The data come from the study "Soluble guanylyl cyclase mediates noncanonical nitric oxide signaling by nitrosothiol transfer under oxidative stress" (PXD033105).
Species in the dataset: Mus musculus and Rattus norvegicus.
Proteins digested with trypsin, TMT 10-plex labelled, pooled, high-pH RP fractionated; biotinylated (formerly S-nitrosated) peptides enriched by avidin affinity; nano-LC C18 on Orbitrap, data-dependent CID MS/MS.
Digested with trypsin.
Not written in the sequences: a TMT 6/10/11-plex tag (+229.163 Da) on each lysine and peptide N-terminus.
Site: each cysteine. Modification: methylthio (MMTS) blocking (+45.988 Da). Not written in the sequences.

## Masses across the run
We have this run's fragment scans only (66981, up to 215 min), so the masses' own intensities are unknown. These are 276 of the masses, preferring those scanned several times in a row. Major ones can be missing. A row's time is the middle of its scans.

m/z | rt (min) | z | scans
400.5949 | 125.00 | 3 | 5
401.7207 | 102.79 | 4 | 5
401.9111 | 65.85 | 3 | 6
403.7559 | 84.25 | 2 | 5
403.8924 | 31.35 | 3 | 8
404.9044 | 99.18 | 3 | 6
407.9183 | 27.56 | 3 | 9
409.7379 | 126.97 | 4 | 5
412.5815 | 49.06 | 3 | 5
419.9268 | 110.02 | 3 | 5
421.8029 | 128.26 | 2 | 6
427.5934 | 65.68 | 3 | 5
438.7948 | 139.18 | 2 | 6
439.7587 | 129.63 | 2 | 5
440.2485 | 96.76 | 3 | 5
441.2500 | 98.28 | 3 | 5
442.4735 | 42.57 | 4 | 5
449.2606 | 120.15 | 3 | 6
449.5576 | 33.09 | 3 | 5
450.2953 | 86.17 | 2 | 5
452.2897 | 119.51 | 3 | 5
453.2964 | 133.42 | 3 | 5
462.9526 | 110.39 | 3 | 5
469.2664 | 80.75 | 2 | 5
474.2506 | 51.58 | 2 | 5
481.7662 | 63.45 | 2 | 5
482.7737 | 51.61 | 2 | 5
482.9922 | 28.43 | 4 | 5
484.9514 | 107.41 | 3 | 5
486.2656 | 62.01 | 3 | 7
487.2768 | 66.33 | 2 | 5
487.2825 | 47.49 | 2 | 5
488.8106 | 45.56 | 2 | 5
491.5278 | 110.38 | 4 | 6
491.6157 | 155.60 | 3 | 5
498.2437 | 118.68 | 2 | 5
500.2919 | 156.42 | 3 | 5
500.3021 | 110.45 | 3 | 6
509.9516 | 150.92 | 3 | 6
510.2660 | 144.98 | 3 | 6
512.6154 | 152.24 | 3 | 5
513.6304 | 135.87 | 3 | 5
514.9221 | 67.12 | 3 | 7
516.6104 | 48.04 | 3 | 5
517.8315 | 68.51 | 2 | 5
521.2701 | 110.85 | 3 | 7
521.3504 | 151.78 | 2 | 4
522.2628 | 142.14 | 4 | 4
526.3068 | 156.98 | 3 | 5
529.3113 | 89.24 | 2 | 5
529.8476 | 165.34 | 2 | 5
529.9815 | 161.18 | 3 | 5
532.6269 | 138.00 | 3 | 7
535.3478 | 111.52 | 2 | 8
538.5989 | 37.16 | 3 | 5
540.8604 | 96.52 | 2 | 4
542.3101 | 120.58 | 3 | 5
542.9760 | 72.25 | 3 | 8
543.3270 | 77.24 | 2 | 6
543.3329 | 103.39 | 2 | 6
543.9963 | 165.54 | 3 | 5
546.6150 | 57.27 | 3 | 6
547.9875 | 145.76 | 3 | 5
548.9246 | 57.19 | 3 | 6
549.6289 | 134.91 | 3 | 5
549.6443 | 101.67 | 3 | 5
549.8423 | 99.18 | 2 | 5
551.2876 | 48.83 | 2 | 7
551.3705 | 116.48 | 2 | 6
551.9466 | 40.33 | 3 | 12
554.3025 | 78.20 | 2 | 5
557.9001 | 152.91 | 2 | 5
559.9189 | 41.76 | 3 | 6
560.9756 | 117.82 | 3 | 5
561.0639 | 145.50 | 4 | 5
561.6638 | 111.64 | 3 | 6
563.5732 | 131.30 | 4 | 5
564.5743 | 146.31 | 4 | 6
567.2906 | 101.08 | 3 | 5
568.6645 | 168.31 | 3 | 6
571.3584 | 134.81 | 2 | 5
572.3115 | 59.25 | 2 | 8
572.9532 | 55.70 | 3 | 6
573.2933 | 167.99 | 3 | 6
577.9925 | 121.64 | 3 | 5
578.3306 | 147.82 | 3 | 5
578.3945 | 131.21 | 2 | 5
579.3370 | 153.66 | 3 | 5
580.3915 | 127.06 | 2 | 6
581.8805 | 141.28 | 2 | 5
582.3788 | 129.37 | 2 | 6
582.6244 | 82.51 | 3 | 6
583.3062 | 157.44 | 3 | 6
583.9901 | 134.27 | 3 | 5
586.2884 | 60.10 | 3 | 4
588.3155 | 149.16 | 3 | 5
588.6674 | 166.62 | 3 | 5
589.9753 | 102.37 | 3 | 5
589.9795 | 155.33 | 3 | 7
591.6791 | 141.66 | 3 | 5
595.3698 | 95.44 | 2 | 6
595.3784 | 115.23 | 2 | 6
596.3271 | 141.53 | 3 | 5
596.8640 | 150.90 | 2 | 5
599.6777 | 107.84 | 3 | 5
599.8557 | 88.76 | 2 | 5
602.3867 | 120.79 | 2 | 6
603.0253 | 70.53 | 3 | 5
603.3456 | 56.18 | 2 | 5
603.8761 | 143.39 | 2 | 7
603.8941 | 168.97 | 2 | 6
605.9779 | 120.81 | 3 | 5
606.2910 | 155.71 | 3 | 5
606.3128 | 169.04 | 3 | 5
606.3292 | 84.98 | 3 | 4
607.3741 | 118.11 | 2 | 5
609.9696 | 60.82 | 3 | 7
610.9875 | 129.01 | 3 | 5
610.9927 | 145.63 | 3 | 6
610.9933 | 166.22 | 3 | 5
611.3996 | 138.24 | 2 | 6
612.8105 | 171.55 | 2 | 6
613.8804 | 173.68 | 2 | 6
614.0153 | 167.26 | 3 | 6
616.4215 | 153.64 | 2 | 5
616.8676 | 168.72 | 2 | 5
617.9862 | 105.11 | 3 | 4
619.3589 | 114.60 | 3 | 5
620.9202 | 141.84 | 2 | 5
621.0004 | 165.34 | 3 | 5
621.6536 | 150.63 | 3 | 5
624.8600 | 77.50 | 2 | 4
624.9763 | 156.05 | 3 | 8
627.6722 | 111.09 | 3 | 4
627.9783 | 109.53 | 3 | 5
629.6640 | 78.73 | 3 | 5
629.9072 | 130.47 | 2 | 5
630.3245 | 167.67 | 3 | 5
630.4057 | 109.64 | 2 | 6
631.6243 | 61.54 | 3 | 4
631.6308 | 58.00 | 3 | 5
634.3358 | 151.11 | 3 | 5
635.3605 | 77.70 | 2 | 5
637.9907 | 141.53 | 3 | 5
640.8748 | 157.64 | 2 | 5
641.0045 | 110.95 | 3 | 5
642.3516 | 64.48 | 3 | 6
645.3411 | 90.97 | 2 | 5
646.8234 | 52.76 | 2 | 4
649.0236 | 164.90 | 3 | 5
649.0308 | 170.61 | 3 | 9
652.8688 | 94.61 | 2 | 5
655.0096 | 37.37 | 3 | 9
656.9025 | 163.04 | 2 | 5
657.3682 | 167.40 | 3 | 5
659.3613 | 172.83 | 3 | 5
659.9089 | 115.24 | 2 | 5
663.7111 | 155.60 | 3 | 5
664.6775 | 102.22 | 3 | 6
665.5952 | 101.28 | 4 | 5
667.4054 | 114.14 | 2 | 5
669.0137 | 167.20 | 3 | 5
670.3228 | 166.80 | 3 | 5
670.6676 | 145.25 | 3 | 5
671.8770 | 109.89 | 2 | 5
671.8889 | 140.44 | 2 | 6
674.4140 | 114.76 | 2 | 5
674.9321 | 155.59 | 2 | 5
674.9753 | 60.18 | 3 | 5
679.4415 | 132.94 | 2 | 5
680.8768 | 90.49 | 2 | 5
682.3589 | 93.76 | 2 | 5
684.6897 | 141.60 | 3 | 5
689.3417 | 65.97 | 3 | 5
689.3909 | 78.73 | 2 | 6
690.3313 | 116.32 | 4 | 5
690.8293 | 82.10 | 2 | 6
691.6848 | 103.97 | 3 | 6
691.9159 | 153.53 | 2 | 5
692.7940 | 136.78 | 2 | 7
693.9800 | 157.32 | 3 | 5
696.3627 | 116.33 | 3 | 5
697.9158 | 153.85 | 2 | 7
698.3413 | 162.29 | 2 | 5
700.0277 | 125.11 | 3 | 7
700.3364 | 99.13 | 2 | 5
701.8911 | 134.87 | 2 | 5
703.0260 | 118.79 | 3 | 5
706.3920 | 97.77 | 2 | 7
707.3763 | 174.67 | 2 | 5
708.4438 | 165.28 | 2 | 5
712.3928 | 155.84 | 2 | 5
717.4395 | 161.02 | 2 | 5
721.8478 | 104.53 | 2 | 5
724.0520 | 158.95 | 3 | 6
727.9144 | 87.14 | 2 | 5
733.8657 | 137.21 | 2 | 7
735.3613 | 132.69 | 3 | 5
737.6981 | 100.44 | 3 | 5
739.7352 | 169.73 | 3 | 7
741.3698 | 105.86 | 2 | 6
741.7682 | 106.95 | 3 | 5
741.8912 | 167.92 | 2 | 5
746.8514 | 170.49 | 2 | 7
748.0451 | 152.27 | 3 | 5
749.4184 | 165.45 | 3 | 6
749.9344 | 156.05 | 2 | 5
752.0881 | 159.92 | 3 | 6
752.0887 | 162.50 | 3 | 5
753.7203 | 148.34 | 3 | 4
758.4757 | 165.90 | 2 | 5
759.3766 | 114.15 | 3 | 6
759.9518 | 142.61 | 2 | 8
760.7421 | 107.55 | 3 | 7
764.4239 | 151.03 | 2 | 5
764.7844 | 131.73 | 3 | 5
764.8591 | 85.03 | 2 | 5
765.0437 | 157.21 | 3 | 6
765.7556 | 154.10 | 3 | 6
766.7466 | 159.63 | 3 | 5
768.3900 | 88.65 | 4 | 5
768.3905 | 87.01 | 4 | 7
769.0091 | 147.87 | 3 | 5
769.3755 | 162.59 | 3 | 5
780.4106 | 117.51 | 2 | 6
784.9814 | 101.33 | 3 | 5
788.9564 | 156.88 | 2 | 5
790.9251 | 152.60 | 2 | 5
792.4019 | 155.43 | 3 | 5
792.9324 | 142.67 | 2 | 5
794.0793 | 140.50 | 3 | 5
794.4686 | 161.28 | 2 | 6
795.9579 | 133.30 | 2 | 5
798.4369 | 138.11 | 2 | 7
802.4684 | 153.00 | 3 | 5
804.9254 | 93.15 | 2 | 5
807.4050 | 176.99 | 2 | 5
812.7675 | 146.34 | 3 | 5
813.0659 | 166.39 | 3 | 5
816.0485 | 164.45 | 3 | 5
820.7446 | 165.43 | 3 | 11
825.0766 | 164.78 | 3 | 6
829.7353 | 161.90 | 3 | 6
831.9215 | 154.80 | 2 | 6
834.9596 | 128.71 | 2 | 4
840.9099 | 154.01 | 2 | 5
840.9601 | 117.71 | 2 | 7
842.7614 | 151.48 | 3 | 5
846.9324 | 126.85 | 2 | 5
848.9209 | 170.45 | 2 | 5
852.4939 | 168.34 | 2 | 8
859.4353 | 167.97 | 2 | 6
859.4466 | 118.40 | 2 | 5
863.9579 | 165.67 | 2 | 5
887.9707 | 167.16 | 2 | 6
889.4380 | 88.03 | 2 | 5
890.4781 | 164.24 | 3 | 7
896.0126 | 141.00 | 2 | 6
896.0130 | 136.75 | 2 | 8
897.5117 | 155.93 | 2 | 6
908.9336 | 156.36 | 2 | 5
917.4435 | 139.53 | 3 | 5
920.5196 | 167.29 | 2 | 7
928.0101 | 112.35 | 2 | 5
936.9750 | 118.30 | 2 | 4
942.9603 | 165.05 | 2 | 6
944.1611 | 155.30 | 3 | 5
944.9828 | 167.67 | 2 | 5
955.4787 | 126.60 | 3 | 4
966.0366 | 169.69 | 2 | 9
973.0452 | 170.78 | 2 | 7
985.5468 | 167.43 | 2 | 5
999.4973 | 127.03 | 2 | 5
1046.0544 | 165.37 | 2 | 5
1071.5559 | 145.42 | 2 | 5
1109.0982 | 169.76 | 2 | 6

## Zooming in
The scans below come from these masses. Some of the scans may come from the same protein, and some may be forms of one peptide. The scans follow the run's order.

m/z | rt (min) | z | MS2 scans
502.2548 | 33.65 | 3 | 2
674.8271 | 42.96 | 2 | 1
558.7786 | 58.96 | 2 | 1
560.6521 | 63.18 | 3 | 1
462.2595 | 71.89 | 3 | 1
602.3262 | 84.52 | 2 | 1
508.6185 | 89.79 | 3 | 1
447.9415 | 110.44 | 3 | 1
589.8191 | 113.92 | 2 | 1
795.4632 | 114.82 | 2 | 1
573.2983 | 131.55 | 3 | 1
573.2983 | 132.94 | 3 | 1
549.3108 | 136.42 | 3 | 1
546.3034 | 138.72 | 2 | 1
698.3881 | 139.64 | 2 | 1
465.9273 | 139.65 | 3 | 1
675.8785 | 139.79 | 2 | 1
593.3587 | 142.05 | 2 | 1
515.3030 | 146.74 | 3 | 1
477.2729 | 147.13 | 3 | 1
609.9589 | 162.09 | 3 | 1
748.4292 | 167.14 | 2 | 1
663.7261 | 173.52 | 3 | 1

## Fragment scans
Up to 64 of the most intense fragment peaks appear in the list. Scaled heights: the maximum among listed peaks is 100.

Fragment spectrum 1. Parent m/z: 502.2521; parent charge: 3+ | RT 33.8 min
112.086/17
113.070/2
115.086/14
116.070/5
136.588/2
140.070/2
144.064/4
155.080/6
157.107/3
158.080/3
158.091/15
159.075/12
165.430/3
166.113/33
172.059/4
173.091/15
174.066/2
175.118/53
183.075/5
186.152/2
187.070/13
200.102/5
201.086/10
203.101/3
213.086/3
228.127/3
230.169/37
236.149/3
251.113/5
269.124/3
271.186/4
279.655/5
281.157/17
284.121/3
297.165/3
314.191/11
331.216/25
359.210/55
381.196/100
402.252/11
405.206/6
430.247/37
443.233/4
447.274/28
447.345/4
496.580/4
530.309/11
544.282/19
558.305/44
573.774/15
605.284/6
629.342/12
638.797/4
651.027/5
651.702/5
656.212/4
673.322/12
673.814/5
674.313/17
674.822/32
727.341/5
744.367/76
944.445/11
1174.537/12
Peak assignments: y1 +R = 175.118 | y2 +R = 331.216 | y2++ = 166.113 | y4++ +TE = 281.157 | y6++ +AE = 381.196 | y10++ = 573.774 | b1 +E = 359.210 | b2 +A = 430.247 | b3 +Q = 558.305 | b4 +A = 629.342 | b5 +D = 744.367 | b7 +AE = 944.445 | b9 +TE = 1174.537 | y1-H2O = 157.107 | y1-NH3 = 158.091 | y2-NH3 = 314.191 | y3-NH3 = 443.233 | y4-NH3 = 544.282 | y5-NH3 = 673.322 | b5-NH3 = 727.341 | a2 = 402.252 | a3 = 530.309 | precursor-NH3+++ = 496.580 | int AD-CO = 159.075 | int AE-CO = 173.091 | int AE-H2O = 183.075 | int AD = 187.070 | int AQ = 200.102 | int AE = 201.086 | immonium R-NH3 = 112.086 | intact tag = 230.169
Ranking:
#1 EAQADAETERR, probability 99%
Source protein: 1-phosphatidylinositol 4,5-bisphosphate phosphodiesterase beta-3 (Plcb3, Q99JE6, Rattus norvegicus)

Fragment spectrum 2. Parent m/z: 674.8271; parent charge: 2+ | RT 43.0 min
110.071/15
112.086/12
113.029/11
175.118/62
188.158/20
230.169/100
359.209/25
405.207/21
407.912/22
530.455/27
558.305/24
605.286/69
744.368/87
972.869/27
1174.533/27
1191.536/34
Relative to scan 1, the neutral mass is about 156.09 Da lighter. The peaks in common include scan 1's b1, b3, b5, b9 and y1.
Peak assignments: y1 +R = 175.118 | y3 +TE = 405.207 | y5 +AE = 605.286 | b1 +E = 359.209 | b3 +AQ = 558.305 | b5 +AD = 744.368 | b9 = 1174.533 | immonium R-NH3 = 112.086 | intact tag = 230.169
Ranking:
#1 EAQADAETER, probability 99%
Source protein: 1-phosphatidylinositol 4,5-bisphosphate phosphodiesterase beta-3 (Plcb3, Q99JE6, Rattus norvegicus)

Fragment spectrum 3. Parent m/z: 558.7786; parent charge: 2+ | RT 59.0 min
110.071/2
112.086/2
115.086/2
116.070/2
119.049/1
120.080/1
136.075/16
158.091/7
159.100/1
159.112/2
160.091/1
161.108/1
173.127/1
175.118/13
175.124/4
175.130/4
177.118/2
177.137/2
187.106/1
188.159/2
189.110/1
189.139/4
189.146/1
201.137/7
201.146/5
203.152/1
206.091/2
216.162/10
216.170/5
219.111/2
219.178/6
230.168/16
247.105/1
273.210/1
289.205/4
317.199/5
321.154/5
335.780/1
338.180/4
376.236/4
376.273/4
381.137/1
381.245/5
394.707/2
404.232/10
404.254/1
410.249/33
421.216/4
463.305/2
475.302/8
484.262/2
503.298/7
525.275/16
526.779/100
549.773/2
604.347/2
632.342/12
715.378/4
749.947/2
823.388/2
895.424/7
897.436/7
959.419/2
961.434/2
Peak assignments: y1 +R = 175.118 | y2 +Y = 338.180 | b1 +S = 317.199 | b2 +S = 404.232 | b3 +V = 503.298 | b4 +E = 632.342 | y1-NH3 = 158.091 | y2-NH3 = 321.154 | y3-CH4SO = 421.216 | b5-CH4SO = 715.378 | a1 = 289.205 | a2 = 376.236 | a3 = 475.302 | a4 = 604.347 | precursor-CH4SO++ = 526.779 | precursor-H2O++ = 549.773 | immonium R-NH3 = 112.086 | immonium Y = 136.075 | intact tag = 230.168
Ranking:
#1 SSVEM[+15.9949]YR, probability 99%
Source protein: 1-phosphatidylinositol 4,5-bisphosphate phosphodiesterase beta-3 (Plcb3, Q99JE6, Rattus norvegicus) (or a close relative)

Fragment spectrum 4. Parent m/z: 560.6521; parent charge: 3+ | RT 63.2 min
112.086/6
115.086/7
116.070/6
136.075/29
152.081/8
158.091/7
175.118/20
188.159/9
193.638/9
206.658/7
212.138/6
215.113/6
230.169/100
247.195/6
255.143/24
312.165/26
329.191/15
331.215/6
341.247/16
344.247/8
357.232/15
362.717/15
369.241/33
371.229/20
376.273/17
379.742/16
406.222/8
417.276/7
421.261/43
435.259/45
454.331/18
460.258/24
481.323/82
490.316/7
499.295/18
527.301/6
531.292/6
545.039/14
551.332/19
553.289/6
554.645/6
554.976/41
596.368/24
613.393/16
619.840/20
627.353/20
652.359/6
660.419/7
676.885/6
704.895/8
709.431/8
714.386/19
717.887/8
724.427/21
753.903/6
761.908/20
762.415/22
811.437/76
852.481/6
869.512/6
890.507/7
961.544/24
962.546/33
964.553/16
Peak assignments: y1 +R = 175.118 | y3 +GP = 329.191 | y5 +GL = 499.295 | y6 +Q = 627.353 | y7 +S = 714.386 | y8 +P = 811.437 | y8++ = 406.222 | b1++ +R = 193.638 | b3 +LN = 613.393 | b4++ +Q = 371.229 | b5 +Q = 869.512 | b5++ = 435.259 | b7++ +PS = 527.301 | b9++ +QG = 619.840 | b11++ +LG = 704.895 | y1-NH3 = 158.091 | y2-NH3 = 255.143 | y3-NH3 = 312.165 | b3-NH3 = 596.368 | b4-NH3 = 724.427 | b4-NH3++ = 362.717 | b5-NH3 = 852.481 | precursor-H2O+++ = 554.645 | precursor-NH3+++ = 554.976 | immonium R-NH3 = 112.086 | intact tag = 230.169
Ranking:
#1 RLNQQPSQGLGPR, probability 99%
Source protein: Guanine nucleotide-binding protein-like 1 (Gnl1, Q6MG06, Rattus norvegicus)

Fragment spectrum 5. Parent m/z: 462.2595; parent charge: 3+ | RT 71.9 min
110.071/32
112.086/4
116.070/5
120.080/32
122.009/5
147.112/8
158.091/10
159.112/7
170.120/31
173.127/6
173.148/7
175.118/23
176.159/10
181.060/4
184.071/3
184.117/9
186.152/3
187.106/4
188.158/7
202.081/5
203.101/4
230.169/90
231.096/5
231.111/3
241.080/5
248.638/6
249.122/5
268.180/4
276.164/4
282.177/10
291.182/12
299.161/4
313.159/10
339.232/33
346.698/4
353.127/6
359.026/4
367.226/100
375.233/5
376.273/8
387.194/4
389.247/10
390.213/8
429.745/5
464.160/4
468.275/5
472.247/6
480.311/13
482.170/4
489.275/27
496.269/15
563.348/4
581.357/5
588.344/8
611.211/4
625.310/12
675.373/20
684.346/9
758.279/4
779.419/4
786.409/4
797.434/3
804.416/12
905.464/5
Peak assignments: y1 +R = 175.118 | y3 +SI = 375.233 | y4 +N = 489.275 | y5 +V = 588.344 | y6 +S = 675.373 | y7 +E = 804.416 | y8 +T = 905.464 | b1 +H = 367.226 | b1++ = 184.117 | b2 +I = 480.311 | b3 +T = 581.357 | b3++ = 291.182 | b5 +ES = 797.434 | y1-NH3 = 158.091 | y4-NH3 = 472.247 | y7-H2O = 786.409 | b3-H2O = 563.348 | b3-H2O++ = 282.177 | b4-H2O++ = 346.698 | b5-H2O = 779.419 | b5-H2O++ = 390.213 | a1 = 339.232 | int SV-CO = 159.112 | int NS-H2O = 184.071 | int SV = 187.106 | int NS = 202.081 | int TE-CO = 203.101 | int TE = 231.096 | immonium H = 110.071 | immonium R-NH3 = 112.086 | intact tag = 230.169
Ranking:
#1 HITESVNSIR, probability 99%
Source protein: 1-phosphatidylinositol 4,5-bisphosphate phosphodiesterase beta-3 (Plcb3, Q99JE6, Rattus norvegicus)

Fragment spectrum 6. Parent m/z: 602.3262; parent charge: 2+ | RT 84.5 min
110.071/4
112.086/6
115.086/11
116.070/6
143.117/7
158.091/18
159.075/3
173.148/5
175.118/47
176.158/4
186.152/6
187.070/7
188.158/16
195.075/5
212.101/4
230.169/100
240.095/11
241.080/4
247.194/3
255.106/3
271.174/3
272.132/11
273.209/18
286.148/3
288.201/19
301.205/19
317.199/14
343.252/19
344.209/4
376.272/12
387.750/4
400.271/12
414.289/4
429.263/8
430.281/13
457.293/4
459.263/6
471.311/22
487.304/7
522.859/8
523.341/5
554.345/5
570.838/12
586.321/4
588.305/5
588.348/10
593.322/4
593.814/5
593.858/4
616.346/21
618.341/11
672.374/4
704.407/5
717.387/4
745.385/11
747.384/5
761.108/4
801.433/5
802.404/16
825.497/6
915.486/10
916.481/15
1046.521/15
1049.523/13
Peak assignments: y1 +R = 175.118 | y4 +GLN = 459.263 | y5 +E = 588.305 | b1 +S = 317.199 | b2 +L = 430.281 | b3 +G = 487.304 | b4 +E = 616.346 | b5 +E = 745.385 | b6 +G = 802.404 | b7 +L = 915.486 | y1-NH3 = 158.091 | y2-NH3 = 272.132 | y5-NH3++ = 286.148 | a4 = 588.348 | a5 = 717.387 | precursor-H2O++ = 593.322 | precursor-NH3++ = 593.814 | immonium R-NH3 = 112.086 | intact tag = 230.169
Ranking:
#1 SLGEEGLNR, probability 99%
Source protein: 1-phosphatidylinositol 4,5-bisphosphate phosphodiesterase beta-3 (Plcb3, Q99JE6, Rattus norvegicus)

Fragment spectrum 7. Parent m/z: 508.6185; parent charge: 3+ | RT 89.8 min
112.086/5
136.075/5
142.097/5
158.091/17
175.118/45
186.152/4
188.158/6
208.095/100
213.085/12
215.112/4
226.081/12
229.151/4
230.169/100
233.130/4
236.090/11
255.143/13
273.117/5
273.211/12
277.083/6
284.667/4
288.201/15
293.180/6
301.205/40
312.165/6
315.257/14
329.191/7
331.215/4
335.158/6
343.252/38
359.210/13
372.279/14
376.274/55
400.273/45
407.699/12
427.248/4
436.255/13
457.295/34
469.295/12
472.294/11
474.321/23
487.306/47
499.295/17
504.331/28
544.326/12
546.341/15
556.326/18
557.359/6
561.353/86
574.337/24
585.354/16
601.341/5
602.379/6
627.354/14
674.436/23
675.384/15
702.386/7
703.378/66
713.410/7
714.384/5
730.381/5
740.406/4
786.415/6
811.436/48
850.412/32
Against scan 4, the neutral mass is about 156.10 Da lighter. The peaks in common include that scan's y1, y3, y5, y6, y7 and y8. Moved by the same mass: that scan's b3 to 457.295 (b2 here), b5 to 713.410 (b4 here).
Peak assignments: y1 +R = 175.118 | y3 +GP = 329.191 | y5 +GL = 499.295 | y6 +Q = 627.354 | y7 +S = 714.384 | y8 +P = 811.436 | b1 +L = 343.252 | b2 +N = 457.295 | b3 +Q = 585.354 | b4 +Q = 713.410 | y1-NH3 = 158.091 | y2-NH3 = 255.143 | y3-NH3 = 312.165 | a1 = 315.257 | a3 = 557.359 | int SQG = 273.117 | immonium R-NH3 = 112.086 | intact tag = 230.169
Ranking:
#1 LNQQPSQGLGPR, probability 99%
Source protein: Guanine nucleotide-binding protein-like 1 (Gnl1, Q6MG06, Rattus norvegicus)

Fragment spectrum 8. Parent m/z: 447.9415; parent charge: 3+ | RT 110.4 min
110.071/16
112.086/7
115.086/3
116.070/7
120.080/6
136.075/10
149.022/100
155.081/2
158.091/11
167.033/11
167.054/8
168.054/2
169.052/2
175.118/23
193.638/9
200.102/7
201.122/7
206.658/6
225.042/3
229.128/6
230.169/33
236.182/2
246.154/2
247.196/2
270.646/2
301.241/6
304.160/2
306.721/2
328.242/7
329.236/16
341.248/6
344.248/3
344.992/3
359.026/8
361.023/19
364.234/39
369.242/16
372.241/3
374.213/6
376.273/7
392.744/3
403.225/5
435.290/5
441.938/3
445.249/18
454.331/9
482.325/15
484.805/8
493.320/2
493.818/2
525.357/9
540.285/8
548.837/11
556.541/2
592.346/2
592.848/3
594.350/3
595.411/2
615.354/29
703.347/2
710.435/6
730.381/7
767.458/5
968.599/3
Peak assignments: y1 +R = 175.118 | y2 +A = 246.154 | y3 +Q = 374.213 | y4 +A = 445.249 | y6 +GL = 615.354 | y7 +D = 730.381 | b1++ +R = 193.638 | b3++ +LL = 306.721 | b4++ +D = 364.234 | b5++ +G = 392.744 | b7 +LA = 968.599 | b7++ = 484.805 | b8++ +Q = 548.837 | y1-NH3 = 158.091 | y2-NH3 = 229.128 | b2-NH3 = 482.325 | b3-NH3 = 595.411 | b4-NH3 = 710.435 | b5-NH3 = 767.458 | precursor-H2O+++ = 441.938 | immonium R-NH3 = 112.086 | intact tag = 230.169
Ranking:
#1 RLLDGLAQAR, probability 99%
Source protein: 1-phosphatidylinositol 4,5-bisphosphate phosphodiesterase beta-3 (Plcb3, Q99JE6, Rattus norvegicus)

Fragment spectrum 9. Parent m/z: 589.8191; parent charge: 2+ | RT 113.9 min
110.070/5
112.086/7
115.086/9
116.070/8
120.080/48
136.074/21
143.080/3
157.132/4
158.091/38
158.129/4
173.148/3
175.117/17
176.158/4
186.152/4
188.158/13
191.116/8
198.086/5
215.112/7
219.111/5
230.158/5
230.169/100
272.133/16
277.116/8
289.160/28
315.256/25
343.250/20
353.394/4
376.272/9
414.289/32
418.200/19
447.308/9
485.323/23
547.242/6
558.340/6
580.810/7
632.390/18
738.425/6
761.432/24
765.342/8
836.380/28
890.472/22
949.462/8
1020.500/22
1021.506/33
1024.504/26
Peak assignments: y1 +R = 175.117 | y3 +GG = 289.160 | y4 +E = 418.200 | y5 +E = 547.242 | y7 +AF = 765.342 | y8 +A = 836.380 | b1 +I = 343.250 | b2 +A = 414.289 | b3 +A = 485.323 | b4 +F = 632.390 | b5 +E = 761.432 | b6 +E = 890.472 | y1-NH3 = 158.091 | y2-NH3 = 215.112 | y3-NH3 = 272.133 | a1 = 315.256 | precursor-H2O++ = 580.810 | int AA-CO = 115.086 | int AA = 143.080 | int AF-CO = 191.116 | int AF = 219.111 | int FE = 277.116 | immonium R-NH3 = 112.086 | immonium F = 120.080 | intact tag = 230.169
Ranking:
#1 IAAFEEGGR, probability 99%
Source protein: 1-phosphatidylinositol 4,5-bisphosphate phosphodiesterase beta-3 (Plcb3, Q99JE6, Rattus norvegicus)

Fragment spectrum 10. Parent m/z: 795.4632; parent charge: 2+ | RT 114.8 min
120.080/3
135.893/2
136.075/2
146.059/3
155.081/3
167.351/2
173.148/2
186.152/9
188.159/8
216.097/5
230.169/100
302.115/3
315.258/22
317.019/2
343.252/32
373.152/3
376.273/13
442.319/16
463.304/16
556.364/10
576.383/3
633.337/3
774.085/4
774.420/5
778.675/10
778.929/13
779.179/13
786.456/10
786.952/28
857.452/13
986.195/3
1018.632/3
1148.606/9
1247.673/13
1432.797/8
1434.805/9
Peak assignments: y1 +K = 376.273 | y2 +S = 463.304 | y3 +L = 576.383 | y8 = 1148.606 | y9 +V = 1247.673 | b1 +L = 343.252 | b2 +V = 442.319 | b3 +N = 556.364 | a1 = 315.258 | precursor-H2O++ = 786.456 | precursor-NH3++ = 786.952 | int NT = 216.097 | intact tag = 230.169
Ranking:
#1 LVNTNENLSK, probability 99%
Source protein: Vesicle transport through interaction with t-SNAREs homolog 1B (Vti1b, P58200, Rattus norvegicus)

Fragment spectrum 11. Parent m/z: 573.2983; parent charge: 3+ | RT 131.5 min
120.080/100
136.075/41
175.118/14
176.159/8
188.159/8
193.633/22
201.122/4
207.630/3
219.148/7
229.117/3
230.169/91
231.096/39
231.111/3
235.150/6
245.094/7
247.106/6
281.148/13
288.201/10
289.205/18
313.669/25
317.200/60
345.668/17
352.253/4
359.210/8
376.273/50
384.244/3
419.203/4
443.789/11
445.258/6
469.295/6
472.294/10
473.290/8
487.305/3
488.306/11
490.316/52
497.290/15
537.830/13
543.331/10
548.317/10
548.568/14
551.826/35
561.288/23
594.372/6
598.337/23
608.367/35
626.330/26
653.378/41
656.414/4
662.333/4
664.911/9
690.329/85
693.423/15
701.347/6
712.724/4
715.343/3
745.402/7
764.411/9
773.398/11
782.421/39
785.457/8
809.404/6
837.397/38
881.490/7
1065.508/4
Peak assignments: y1 +K = 376.273 | y2 +N = 490.316 | y3 +Y = 653.378 | y4 +E = 782.421 | y5 +V = 881.490 | y9++ = 701.347 | b1 +S = 317.200 | b3 +PM[+15.9949] = 561.288 | b4 +E = 690.329 | b5 +F = 837.397 | b7 +VE = 1065.508 | y2-NH3 = 473.290 | y4-H2O = 764.411 | b3-CH4SO = 497.290 | b4-CH4SO = 626.330 | b5-CH4SO = 773.398 | a1 = 289.205 | a4 = 662.333 | a5 = 809.404 | int VE-CO = 201.122 | int VE = 229.117 | int PM[+15.9949] = 245.094 | immonium F = 120.080 | immonium Y = 136.075 | intact tag = 230.169
Ranking:
#1 SPM[+15.9949]EFVEYNK, probability 99%
Source protein: 1-phosphatidylinositol 4,5-bisphosphate phosphodiesterase beta-3 (Plcb3, Q99JE6, Rattus norvegicus)

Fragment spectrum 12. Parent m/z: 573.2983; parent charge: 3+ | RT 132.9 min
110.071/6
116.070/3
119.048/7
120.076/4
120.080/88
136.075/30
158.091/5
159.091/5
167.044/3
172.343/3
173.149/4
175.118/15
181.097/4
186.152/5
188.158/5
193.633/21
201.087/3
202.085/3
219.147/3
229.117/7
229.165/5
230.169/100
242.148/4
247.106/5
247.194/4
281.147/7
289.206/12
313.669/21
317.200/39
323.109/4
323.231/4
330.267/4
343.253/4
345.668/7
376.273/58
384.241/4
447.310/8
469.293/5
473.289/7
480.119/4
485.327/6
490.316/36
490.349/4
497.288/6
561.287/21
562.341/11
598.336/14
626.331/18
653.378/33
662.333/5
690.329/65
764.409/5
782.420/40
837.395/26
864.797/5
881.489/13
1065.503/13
Same precursor as scan 11. The peaks in common include that scan's b4, b5, b7, y1, y2, y3, y4 and y5.
Peak assignments: y1 +K = 376.273 | y2 +N = 490.316 | y3 +Y = 653.378 | y4 +E = 782.420 | y5 +V = 881.489 | b1 +S = 317.200 | b3 +PM[+15.9949] = 561.287 | b4 +E = 690.329 | b5 +F = 837.395 | b7 +VE = 1065.503 | y2-NH3 = 473.289 | y4-H2O = 764.409 | b3-CH4SO = 497.288 | b4-CH4SO = 626.331 | a1 = 289.206 | a4 = 662.333 | int VE = 229.117 | immonium F = 120.080 | immonium Y = 136.075 | intact tag = 230.169
Ranking:
#1 SPM[+15.9949]EFVEYNK, probability 99%
Source protein: 1-phosphatidylinositol 4,5-bisphosphate phosphodiesterase beta-3 (Plcb3, Q99JE6, Rattus norvegicus)

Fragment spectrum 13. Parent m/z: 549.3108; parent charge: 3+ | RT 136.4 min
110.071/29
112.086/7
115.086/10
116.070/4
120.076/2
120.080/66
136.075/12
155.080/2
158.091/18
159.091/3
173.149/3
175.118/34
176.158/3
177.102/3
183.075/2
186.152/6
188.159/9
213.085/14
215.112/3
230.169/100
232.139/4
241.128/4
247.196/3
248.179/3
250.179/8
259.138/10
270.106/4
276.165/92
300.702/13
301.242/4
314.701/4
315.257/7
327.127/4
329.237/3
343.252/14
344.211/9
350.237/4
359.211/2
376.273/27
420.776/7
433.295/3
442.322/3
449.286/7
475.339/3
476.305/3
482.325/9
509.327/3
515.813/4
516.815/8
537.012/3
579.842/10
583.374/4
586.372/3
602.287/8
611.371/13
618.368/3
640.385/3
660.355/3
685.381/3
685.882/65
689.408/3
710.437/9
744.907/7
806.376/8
Peak assignments: y1 +R = 175.118 | y2 +T = 276.165 | y6 = 602.287 | y8 +GF = 806.376 | b1 +I = 343.252 | b2++ +R = 250.179 | b3++ +E = 314.701 | b5++ +VL = 420.776 | b6++ +G = 449.286 | b9++ +FGG = 579.842 | b11++ +PD = 685.882 | y1-NH3 = 158.091 | y2-NH3 = 259.138 | b2-NH3 = 482.325 | b3-NH3 = 611.371 | b4-NH3 = 710.437 | a1 = 315.257 | int GP = 155.080 | int PD = 213.085 | int GPD = 270.106 | int GGPD = 327.127 | immonium R-NH3 = 112.086 | immonium F = 120.080 | intact tag = 230.169
Ranking:
#1 IREVLGFGGPDTR, probability 99%
Source protein: 1-phosphatidylinositol 4,5-bisphosphate phosphodiesterase beta-3 (Plcb3, Q99JE6, Rattus norvegicus)

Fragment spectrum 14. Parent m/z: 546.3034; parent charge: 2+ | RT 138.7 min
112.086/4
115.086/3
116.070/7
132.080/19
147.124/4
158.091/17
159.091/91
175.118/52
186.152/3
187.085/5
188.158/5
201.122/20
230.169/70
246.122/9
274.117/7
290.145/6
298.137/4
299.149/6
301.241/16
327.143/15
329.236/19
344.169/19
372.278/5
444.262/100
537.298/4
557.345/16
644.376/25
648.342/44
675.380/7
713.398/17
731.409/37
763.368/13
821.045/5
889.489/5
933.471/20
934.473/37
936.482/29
Peak assignments: y1 +R = 175.118 | y5 = 648.342 | y6 +D = 763.368 | b1 +V = 329.236 | b2 +D = 444.262 | b3 +L = 557.345 | b4 +S = 644.376 | b5 +S = 731.409 | y1-NH3 = 158.091 | y2-NH3 = 344.169 | b5-H2O = 713.398 | a1 = 301.241 | precursor-H2O++ = 537.298 | int LS = 201.122 | int SW-CO = 246.122 | int SW = 274.117 | immonium R-NH3 = 112.086 | immonium W = 159.091 | intact tag = 230.169
Ranking:
#1 VDLSSWR, probability 99%
Source protein: Guanine nucleotide-binding protein-like 1 (Gnl1, Q6MG06, Rattus norvegicus)

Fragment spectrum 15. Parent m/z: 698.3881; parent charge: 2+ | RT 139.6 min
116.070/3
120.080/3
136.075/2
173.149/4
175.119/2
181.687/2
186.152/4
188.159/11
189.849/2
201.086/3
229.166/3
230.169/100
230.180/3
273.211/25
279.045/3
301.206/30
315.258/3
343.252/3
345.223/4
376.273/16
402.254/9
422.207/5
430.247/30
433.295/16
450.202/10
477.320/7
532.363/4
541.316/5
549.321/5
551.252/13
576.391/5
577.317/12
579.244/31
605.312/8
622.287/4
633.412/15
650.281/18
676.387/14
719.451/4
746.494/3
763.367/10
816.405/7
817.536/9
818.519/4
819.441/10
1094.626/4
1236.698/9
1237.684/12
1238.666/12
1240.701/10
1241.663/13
Peak assignments: y1 +K = 376.273 | y2 +G = 433.295 | y3 +V = 532.363 | y4 +T = 633.412 | y5 +I = 746.494 | y6 +A = 817.536 | b1 +A = 301.206 | b2 +C = 450.202 | b3 +E = 579.244 | b4 +A = 650.281 | b5 +I = 763.367 | a1 = 273.211 | a2 = 422.207 | a3 = 551.252 | a4 = 622.287 | intact tag = 230.169
Ranking:
#1 ACEAITVGK, probability 99%
Source protein: Guanine nucleotide-binding protein-like 1 (Gnl1, Q6MG06, Rattus norvegicus)

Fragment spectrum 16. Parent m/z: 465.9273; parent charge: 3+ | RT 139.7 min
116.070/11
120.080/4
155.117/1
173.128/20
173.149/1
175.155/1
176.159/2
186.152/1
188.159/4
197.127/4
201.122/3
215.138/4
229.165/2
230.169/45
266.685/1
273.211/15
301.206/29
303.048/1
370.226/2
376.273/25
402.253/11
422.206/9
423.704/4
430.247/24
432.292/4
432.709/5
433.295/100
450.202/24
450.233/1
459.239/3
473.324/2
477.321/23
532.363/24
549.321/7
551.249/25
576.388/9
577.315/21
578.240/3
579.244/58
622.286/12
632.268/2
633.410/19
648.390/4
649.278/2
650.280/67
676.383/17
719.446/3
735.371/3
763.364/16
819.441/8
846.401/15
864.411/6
The same neutral mass as scan 15, in a different charge state and at about the same time. The peaks in common include scan 15's b2, b3, b4, b5, y1, y2, y3 and y4.
Peak assignments: y1 +K = 376.273 | y2 +G = 433.295 | y3 +V = 532.363 | y3++ = 266.685 | y4 +T = 633.410 | b1 +A = 301.206 | b2 +C = 450.202 | b3 +E = 579.244 | b4 +A = 650.280 | b5 +I = 763.364 | b6 +T = 864.411 | b4-H2O = 632.268 | b6-H2O = 846.401 | a1 = 273.211 | a2 = 422.206 | a3 = 551.249 | a4 = 622.286 | a5 = 735.371 | int TV-CO = 173.128 | int IT-H2O = 197.127 | int TV = 201.122 | int IT = 215.138 | intact tag = 230.169
Ranking:
#1 ACEAITVGK, probability 99%
Source protein: Guanine nucleotide-binding protein-like 1 (Gnl1, Q6MG06, Rattus norvegicus)

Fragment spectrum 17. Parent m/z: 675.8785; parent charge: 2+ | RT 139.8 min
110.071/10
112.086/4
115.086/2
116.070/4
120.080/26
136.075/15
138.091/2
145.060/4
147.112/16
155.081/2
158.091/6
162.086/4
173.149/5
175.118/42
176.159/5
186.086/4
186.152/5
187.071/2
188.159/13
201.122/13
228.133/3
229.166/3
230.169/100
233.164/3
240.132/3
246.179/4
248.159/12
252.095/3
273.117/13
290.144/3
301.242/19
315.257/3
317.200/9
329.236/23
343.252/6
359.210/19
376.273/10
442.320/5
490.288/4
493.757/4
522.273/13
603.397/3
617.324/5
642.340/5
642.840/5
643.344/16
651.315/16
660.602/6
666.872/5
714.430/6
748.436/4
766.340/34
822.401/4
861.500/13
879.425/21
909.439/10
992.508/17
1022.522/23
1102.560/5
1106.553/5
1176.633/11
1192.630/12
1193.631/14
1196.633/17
Peak assignments: y1 +R = 175.118 | y2 +D = 290.144 | y7 = 822.401 | y8 +S = 909.439 | y9 +I = 1022.522 | b1 +V = 329.236 | b2 +I = 442.320 | b5 +SGQ = 714.430 | b6 +F = 861.500 | b9 +LSD = 1176.633 | y1-NH3 = 158.091 | y2-NH3 = 273.117 | a1 = 301.242 | precursor-H2O++ = 666.872 | immonium R-NH3 = 112.086 | immonium F = 120.080 | intact tag = 230.169
Ranking:
#1 VISGQFLSDR, probability 99%
Source protein: 1-phosphatidylinositol 4,5-bisphosphate phosphodiesterase beta-3 (Plcb3, Q99JE6, Rattus norvegicus)

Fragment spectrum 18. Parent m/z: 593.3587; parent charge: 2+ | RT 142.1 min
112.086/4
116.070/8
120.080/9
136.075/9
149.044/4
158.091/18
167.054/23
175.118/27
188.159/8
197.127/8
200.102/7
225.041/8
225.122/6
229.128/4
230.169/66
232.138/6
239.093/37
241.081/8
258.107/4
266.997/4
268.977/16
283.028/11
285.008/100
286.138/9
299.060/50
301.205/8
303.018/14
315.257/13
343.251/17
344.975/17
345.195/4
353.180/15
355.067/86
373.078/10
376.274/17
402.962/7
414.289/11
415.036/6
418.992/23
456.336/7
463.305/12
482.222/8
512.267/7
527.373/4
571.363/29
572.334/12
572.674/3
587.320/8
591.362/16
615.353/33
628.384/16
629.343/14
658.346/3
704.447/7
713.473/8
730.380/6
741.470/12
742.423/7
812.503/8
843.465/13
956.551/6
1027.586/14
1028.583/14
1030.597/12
Against scan 8, this peptide measures about 156.10 Da lighter. The peaks in common include that scan's y1, y6 and y7. Moved by the same mass: scan 8's b7 to 812.503 (b6 here).
Peak assignments: y1 +R = 175.118 | y6 = 615.353 | y7 +D = 730.380 | y8 +L = 843.465 | b1 +L = 343.251 | b2 +L = 456.336 | b3 +D = 571.363 | b4 +G = 628.384 | b5 +L = 741.470 | b6 +A = 812.503 | y1-NH3 = 158.091 | y2-NH3 = 229.128 | a1 = 315.257 | a5 = 713.473 | int LDG = 286.138 | immonium R-NH3 = 112.086 | intact tag = 230.169
Ranking:
#1 LLDGLAQAR, probability 99%
Source protein: 1-phosphatidylinositol 4,5-bisphosphate phosphodiesterase beta-3 (Plcb3, Q99JE6, Rattus norvegicus)

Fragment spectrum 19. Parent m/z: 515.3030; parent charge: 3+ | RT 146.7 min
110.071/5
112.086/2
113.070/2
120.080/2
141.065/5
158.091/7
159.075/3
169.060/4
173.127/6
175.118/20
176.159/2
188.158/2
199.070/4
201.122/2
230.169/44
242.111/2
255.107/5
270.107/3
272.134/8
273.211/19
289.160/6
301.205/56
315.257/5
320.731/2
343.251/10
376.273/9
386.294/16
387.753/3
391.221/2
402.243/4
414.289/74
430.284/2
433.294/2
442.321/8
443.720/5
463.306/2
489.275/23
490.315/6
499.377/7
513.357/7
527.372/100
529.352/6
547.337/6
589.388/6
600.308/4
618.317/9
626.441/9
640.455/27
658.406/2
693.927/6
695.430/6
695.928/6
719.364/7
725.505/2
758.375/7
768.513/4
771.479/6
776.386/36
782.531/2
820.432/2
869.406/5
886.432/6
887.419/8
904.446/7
Peak assignments: y1 +R = 175.118 | y2 +N = 289.160 | y3 +L = 402.243 | y4 +S = 489.275 | y5 +E = 618.317 | y6 +T = 719.364 | y7 +G = 776.386 | y8 +Q = 904.446 | b1 +A = 301.205 | b2 +L = 414.289 | b3 +L = 527.372 | b4 +L = 640.455 | b5 +Q = 768.513 | y1-NH3 = 158.091 | y2-NH3 = 272.134 | y5-H2O = 600.308 | y7-H2O = 758.375 | y8-H2O = 886.432 | y8-NH3 = 887.419 | y8-H2O++ = 443.720 | a1 = 273.211 | a2 = 386.294 | a3 = 499.377 | int GT-H2O = 141.065 | int GT = 159.075 | int SL-CO = 173.127 | int SL = 201.122 | immonium R-NH3 = 112.086 | intact tag = 230.169
Ranking:
#1 ALLLQGTESLNR, probability 99%
Source protein: Vesicle transport through interaction with t-SNAREs homolog 1B (Vti1b, P58200, Rattus norvegicus)

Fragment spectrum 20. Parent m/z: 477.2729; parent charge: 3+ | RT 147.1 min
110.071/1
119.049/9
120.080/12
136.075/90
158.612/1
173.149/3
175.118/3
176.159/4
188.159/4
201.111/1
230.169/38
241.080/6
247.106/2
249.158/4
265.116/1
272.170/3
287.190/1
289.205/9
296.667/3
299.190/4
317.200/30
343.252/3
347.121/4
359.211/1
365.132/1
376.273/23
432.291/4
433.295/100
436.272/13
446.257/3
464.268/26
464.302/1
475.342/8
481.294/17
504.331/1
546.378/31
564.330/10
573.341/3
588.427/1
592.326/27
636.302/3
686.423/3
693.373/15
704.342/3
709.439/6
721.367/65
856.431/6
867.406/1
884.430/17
Peak assignments: y1 +K = 376.273 | y2 +G = 433.295 | y3 +L = 546.378 | y4 +Y = 709.439 | b1 +S = 317.200 | b2 +F = 464.268 | b3 +Q = 592.326 | b4 +E = 721.367 | b5 +Y = 884.430 | b2-H2O = 446.257 | b4-NH3 = 704.342 | b5-NH3 = 867.406 | a1 = 289.205 | a2 = 436.272 | a3 = 564.330 | a4 = 693.373 | a5 = 856.431 | immonium F = 120.080 | immonium Y = 136.075 | intact tag = 230.169
Ranking:
#1 SFQEYLGK, probability 99%
Source protein: Guanine nucleotide-binding protein-like 1 (Gnl1, Q6MG06, Rattus norvegicus)

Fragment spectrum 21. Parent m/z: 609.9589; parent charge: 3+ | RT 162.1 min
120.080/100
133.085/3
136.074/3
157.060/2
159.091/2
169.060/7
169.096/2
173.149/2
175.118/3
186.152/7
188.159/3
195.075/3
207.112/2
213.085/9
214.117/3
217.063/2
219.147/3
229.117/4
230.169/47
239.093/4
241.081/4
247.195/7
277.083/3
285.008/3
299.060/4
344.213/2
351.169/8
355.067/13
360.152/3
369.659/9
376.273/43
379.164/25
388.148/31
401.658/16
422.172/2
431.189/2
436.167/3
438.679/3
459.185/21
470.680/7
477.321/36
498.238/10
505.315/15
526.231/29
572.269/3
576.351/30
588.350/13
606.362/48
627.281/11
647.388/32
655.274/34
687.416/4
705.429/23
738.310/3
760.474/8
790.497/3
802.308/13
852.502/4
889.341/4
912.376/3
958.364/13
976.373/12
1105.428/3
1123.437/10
Peak assignments: y1 +K = 376.273 | y2 +T = 477.321 | y3 +E = 606.362 | y4 +V = 705.429 | y5 +F = 852.502 | b1 +C = 379.164 | b2 +F = 526.231 | b3 +E = 655.274 | b4 +M[+15.9949] = 802.308 | b5 +S = 889.341 | b6 +S = 976.373 | b7 +F = 1123.437 | y3-H2O = 588.350 | y4-H2O = 687.416 | y4-H2O++ = 344.213 | b4-CH4SO = 738.310 | b6-CH4SO = 912.376 | b6-H2O = 958.364 | b7-H2O = 1105.428 | a1 = 351.169 | a2 = 498.238 | a3 = 627.281 | int VE = 229.117 | int EM[+15.9949] = 277.083 | immonium F = 120.080 | intact tag = 230.169
Ranking:
#1 CFEM[+15.9949]SSFVETK, probability 99%
Source protein: 1-phosphatidylinositol 4,5-bisphosphate phosphodiesterase beta-3 (Plcb3, Q99JE6, Rattus norvegicus)

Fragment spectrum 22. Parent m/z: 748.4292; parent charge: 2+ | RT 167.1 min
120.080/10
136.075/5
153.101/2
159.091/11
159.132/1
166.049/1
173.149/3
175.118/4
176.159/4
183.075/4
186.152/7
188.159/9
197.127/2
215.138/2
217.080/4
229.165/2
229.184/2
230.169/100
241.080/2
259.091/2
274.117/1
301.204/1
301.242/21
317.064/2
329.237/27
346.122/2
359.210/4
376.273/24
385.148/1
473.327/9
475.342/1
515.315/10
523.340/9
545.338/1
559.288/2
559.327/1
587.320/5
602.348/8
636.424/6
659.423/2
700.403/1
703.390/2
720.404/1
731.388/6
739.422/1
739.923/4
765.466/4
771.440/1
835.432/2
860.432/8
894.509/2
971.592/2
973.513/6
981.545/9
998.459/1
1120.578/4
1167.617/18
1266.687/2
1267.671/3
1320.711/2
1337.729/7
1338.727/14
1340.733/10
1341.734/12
Peak assignments: y1 +K = 376.273 | y2 +F = 523.340 | y3 +L = 636.424 | y4 +E = 765.466 | y5 +E = 894.509 | y6 +S = 981.545 | y7 +W = 1167.617 | b1 +V = 329.237 | b2 +W = 515.315 | b3 +S = 602.348 | b4 +E = 731.388 | b5 +E = 860.432 | b6 +L = 973.513 | b7 +F = 1120.578 | a1 = 301.242 | a4 = 703.390 | precursor-H2O++ = 739.422 | int SE = 217.080 | int EE-H2O = 241.080 | int EE = 259.091 | int WS = 274.117 | int SEE = 346.122 | immonium F = 120.080 | immonium W = 159.091 | intact tag = 230.169
Ranking:
#1 VWSEELFK, probability 99%
Source protein: 1-phosphatidylinositol 4,5-bisphosphate phosphodiesterase beta-3 (Plcb3, Q99JE6, Rattus norvegicus)

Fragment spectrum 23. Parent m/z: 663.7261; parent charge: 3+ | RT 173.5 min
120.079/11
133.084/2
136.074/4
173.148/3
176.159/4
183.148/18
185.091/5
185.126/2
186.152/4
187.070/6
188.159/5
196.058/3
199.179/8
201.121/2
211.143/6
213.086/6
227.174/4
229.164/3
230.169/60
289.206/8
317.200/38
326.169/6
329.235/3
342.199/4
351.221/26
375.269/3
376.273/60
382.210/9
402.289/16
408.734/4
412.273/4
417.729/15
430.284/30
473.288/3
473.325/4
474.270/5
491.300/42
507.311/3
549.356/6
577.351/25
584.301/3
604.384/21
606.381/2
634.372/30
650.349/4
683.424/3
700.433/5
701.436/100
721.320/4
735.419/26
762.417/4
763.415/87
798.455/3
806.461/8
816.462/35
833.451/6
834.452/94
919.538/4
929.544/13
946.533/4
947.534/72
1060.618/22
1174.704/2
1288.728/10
Peak assignments: y1 +K = 376.273 | y2 +D = 491.300 | y3 +L = 604.384 | y4 +P = 701.436 | y4++ = 351.221 | y5 +D = 816.462 | y5++ = 408.734 | y6 +I = 929.544 | b1 +S = 317.200 | b2 +I = 430.284 | b3 +F = 577.351 | b4 +G = 634.372 | b5 +E = 763.415 | b6 +A = 834.452 | b7 +L = 947.534 | b8 +L = 1060.618 | b10 +ID = 1288.728 | y2-H2O = 473.288 | y2-NH3 = 474.270 | y4-H2O = 683.424 | y5-H2O = 798.455 | b2-H2O = 412.273 | a1 = 289.206 | a2 = 402.289 | a3 = 549.356 | a4 = 606.381 | a5 = 735.419 | a6 = 806.461 | a7 = 919.538 | int PL-CO = 183.148 | int DP-CO = 185.091 | int AL = 185.126 | int GE = 187.070 | int LL-CO = 199.179 | int PL = 211.143 | int DP = 213.086 | int LL = 227.174 | int IDP = 326.169 | int LID = 342.199 | immonium F = 120.079 | intact tag = 230.169
Ranking:
#1 SIFGEALLIDPLDK, probability 99%
Source protein: 1-phosphatidylinositol 4,5-bisphosphate phosphodiesterase beta-3 (Plcb3, Q99JE6, Rattus norvegicus)

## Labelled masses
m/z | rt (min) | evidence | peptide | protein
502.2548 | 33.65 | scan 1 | EAQADAETERR | Plcb3
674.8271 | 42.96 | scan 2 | EAQADAETER | Plcb3
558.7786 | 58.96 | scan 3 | SSVEM[+15.9949]YR | Plcb3 (or a close relative)
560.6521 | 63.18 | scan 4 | RLNQQPSQGLGPR | Gnl1
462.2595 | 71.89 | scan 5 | HITESVNSIR | Plcb3
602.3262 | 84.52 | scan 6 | SLGEEGLNR | Plcb3
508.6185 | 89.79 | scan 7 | LNQQPSQGLGPR | Gnl1
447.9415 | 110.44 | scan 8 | RLLDGLAQAR | Plcb3
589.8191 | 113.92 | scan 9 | IAAFEEGGR | Plcb3
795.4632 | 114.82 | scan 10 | LVNTNENLSK | Vti1b
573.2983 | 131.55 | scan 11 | SPM[+15.9949]EFVEYNK | Plcb3
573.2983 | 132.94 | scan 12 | SPM[+15.9949]EFVEYNK | Plcb3
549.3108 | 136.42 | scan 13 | IREVLGFGGPDTR | Plcb3
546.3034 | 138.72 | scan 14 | VDLSSWR | Gnl1
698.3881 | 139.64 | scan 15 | ACEAITVGK | Gnl1
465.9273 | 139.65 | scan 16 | ACEAITVGK | Gnl1
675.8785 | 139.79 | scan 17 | VISGQFLSDR | Plcb3
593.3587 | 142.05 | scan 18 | LLDGLAQAR | Plcb3
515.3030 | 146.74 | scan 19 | ALLLQGTESLNR | Vti1b
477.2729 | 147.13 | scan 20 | SFQEYLGK | Gnl1
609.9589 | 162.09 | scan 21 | CFEM[+15.9949]SSFVETK | Plcb3
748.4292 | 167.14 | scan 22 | VWSEELFK | Plcb3
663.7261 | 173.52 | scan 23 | SIFGEALLIDPLDK | Plcb3

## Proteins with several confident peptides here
- Scans 1, 2, 3, 5, 6, 8, 9, 11, 12, 13, 17, 18, 21, 22 and 23: 14 peptides of 1-phosphatidylinositol 4,5-bisphosphate phosphodiesterase beta-3 (Plcb3, Q99JE6, Rattus norvegicus). These scans cover residues 86-98, 130-137, 343-349, 429-442, 535-543, 613-623, 631-640, 731-740, 795-803, 990-999, 1047-1057 and 1128-1137 of its 1234 residues. 1 of the peptides could also come from a close relative.
- Scans 4, 7, 14, 15, 16 and 20: 5 peptides of Guanine nucleotide-binding protein-like 1 (Gnl1, Q6MG06, Rattus norvegicus). These scans cover residues 62-74, 151-158 and 293-308 of its 607 residues.
- Scans 10 and 19: 2 peptides of Vesicle transport through interaction with t-SNAREs homolog 1B (Vti1b, P58200, Rattus norvegicus). These scans cover residues 130-141 and 181-190 of its 232 residues.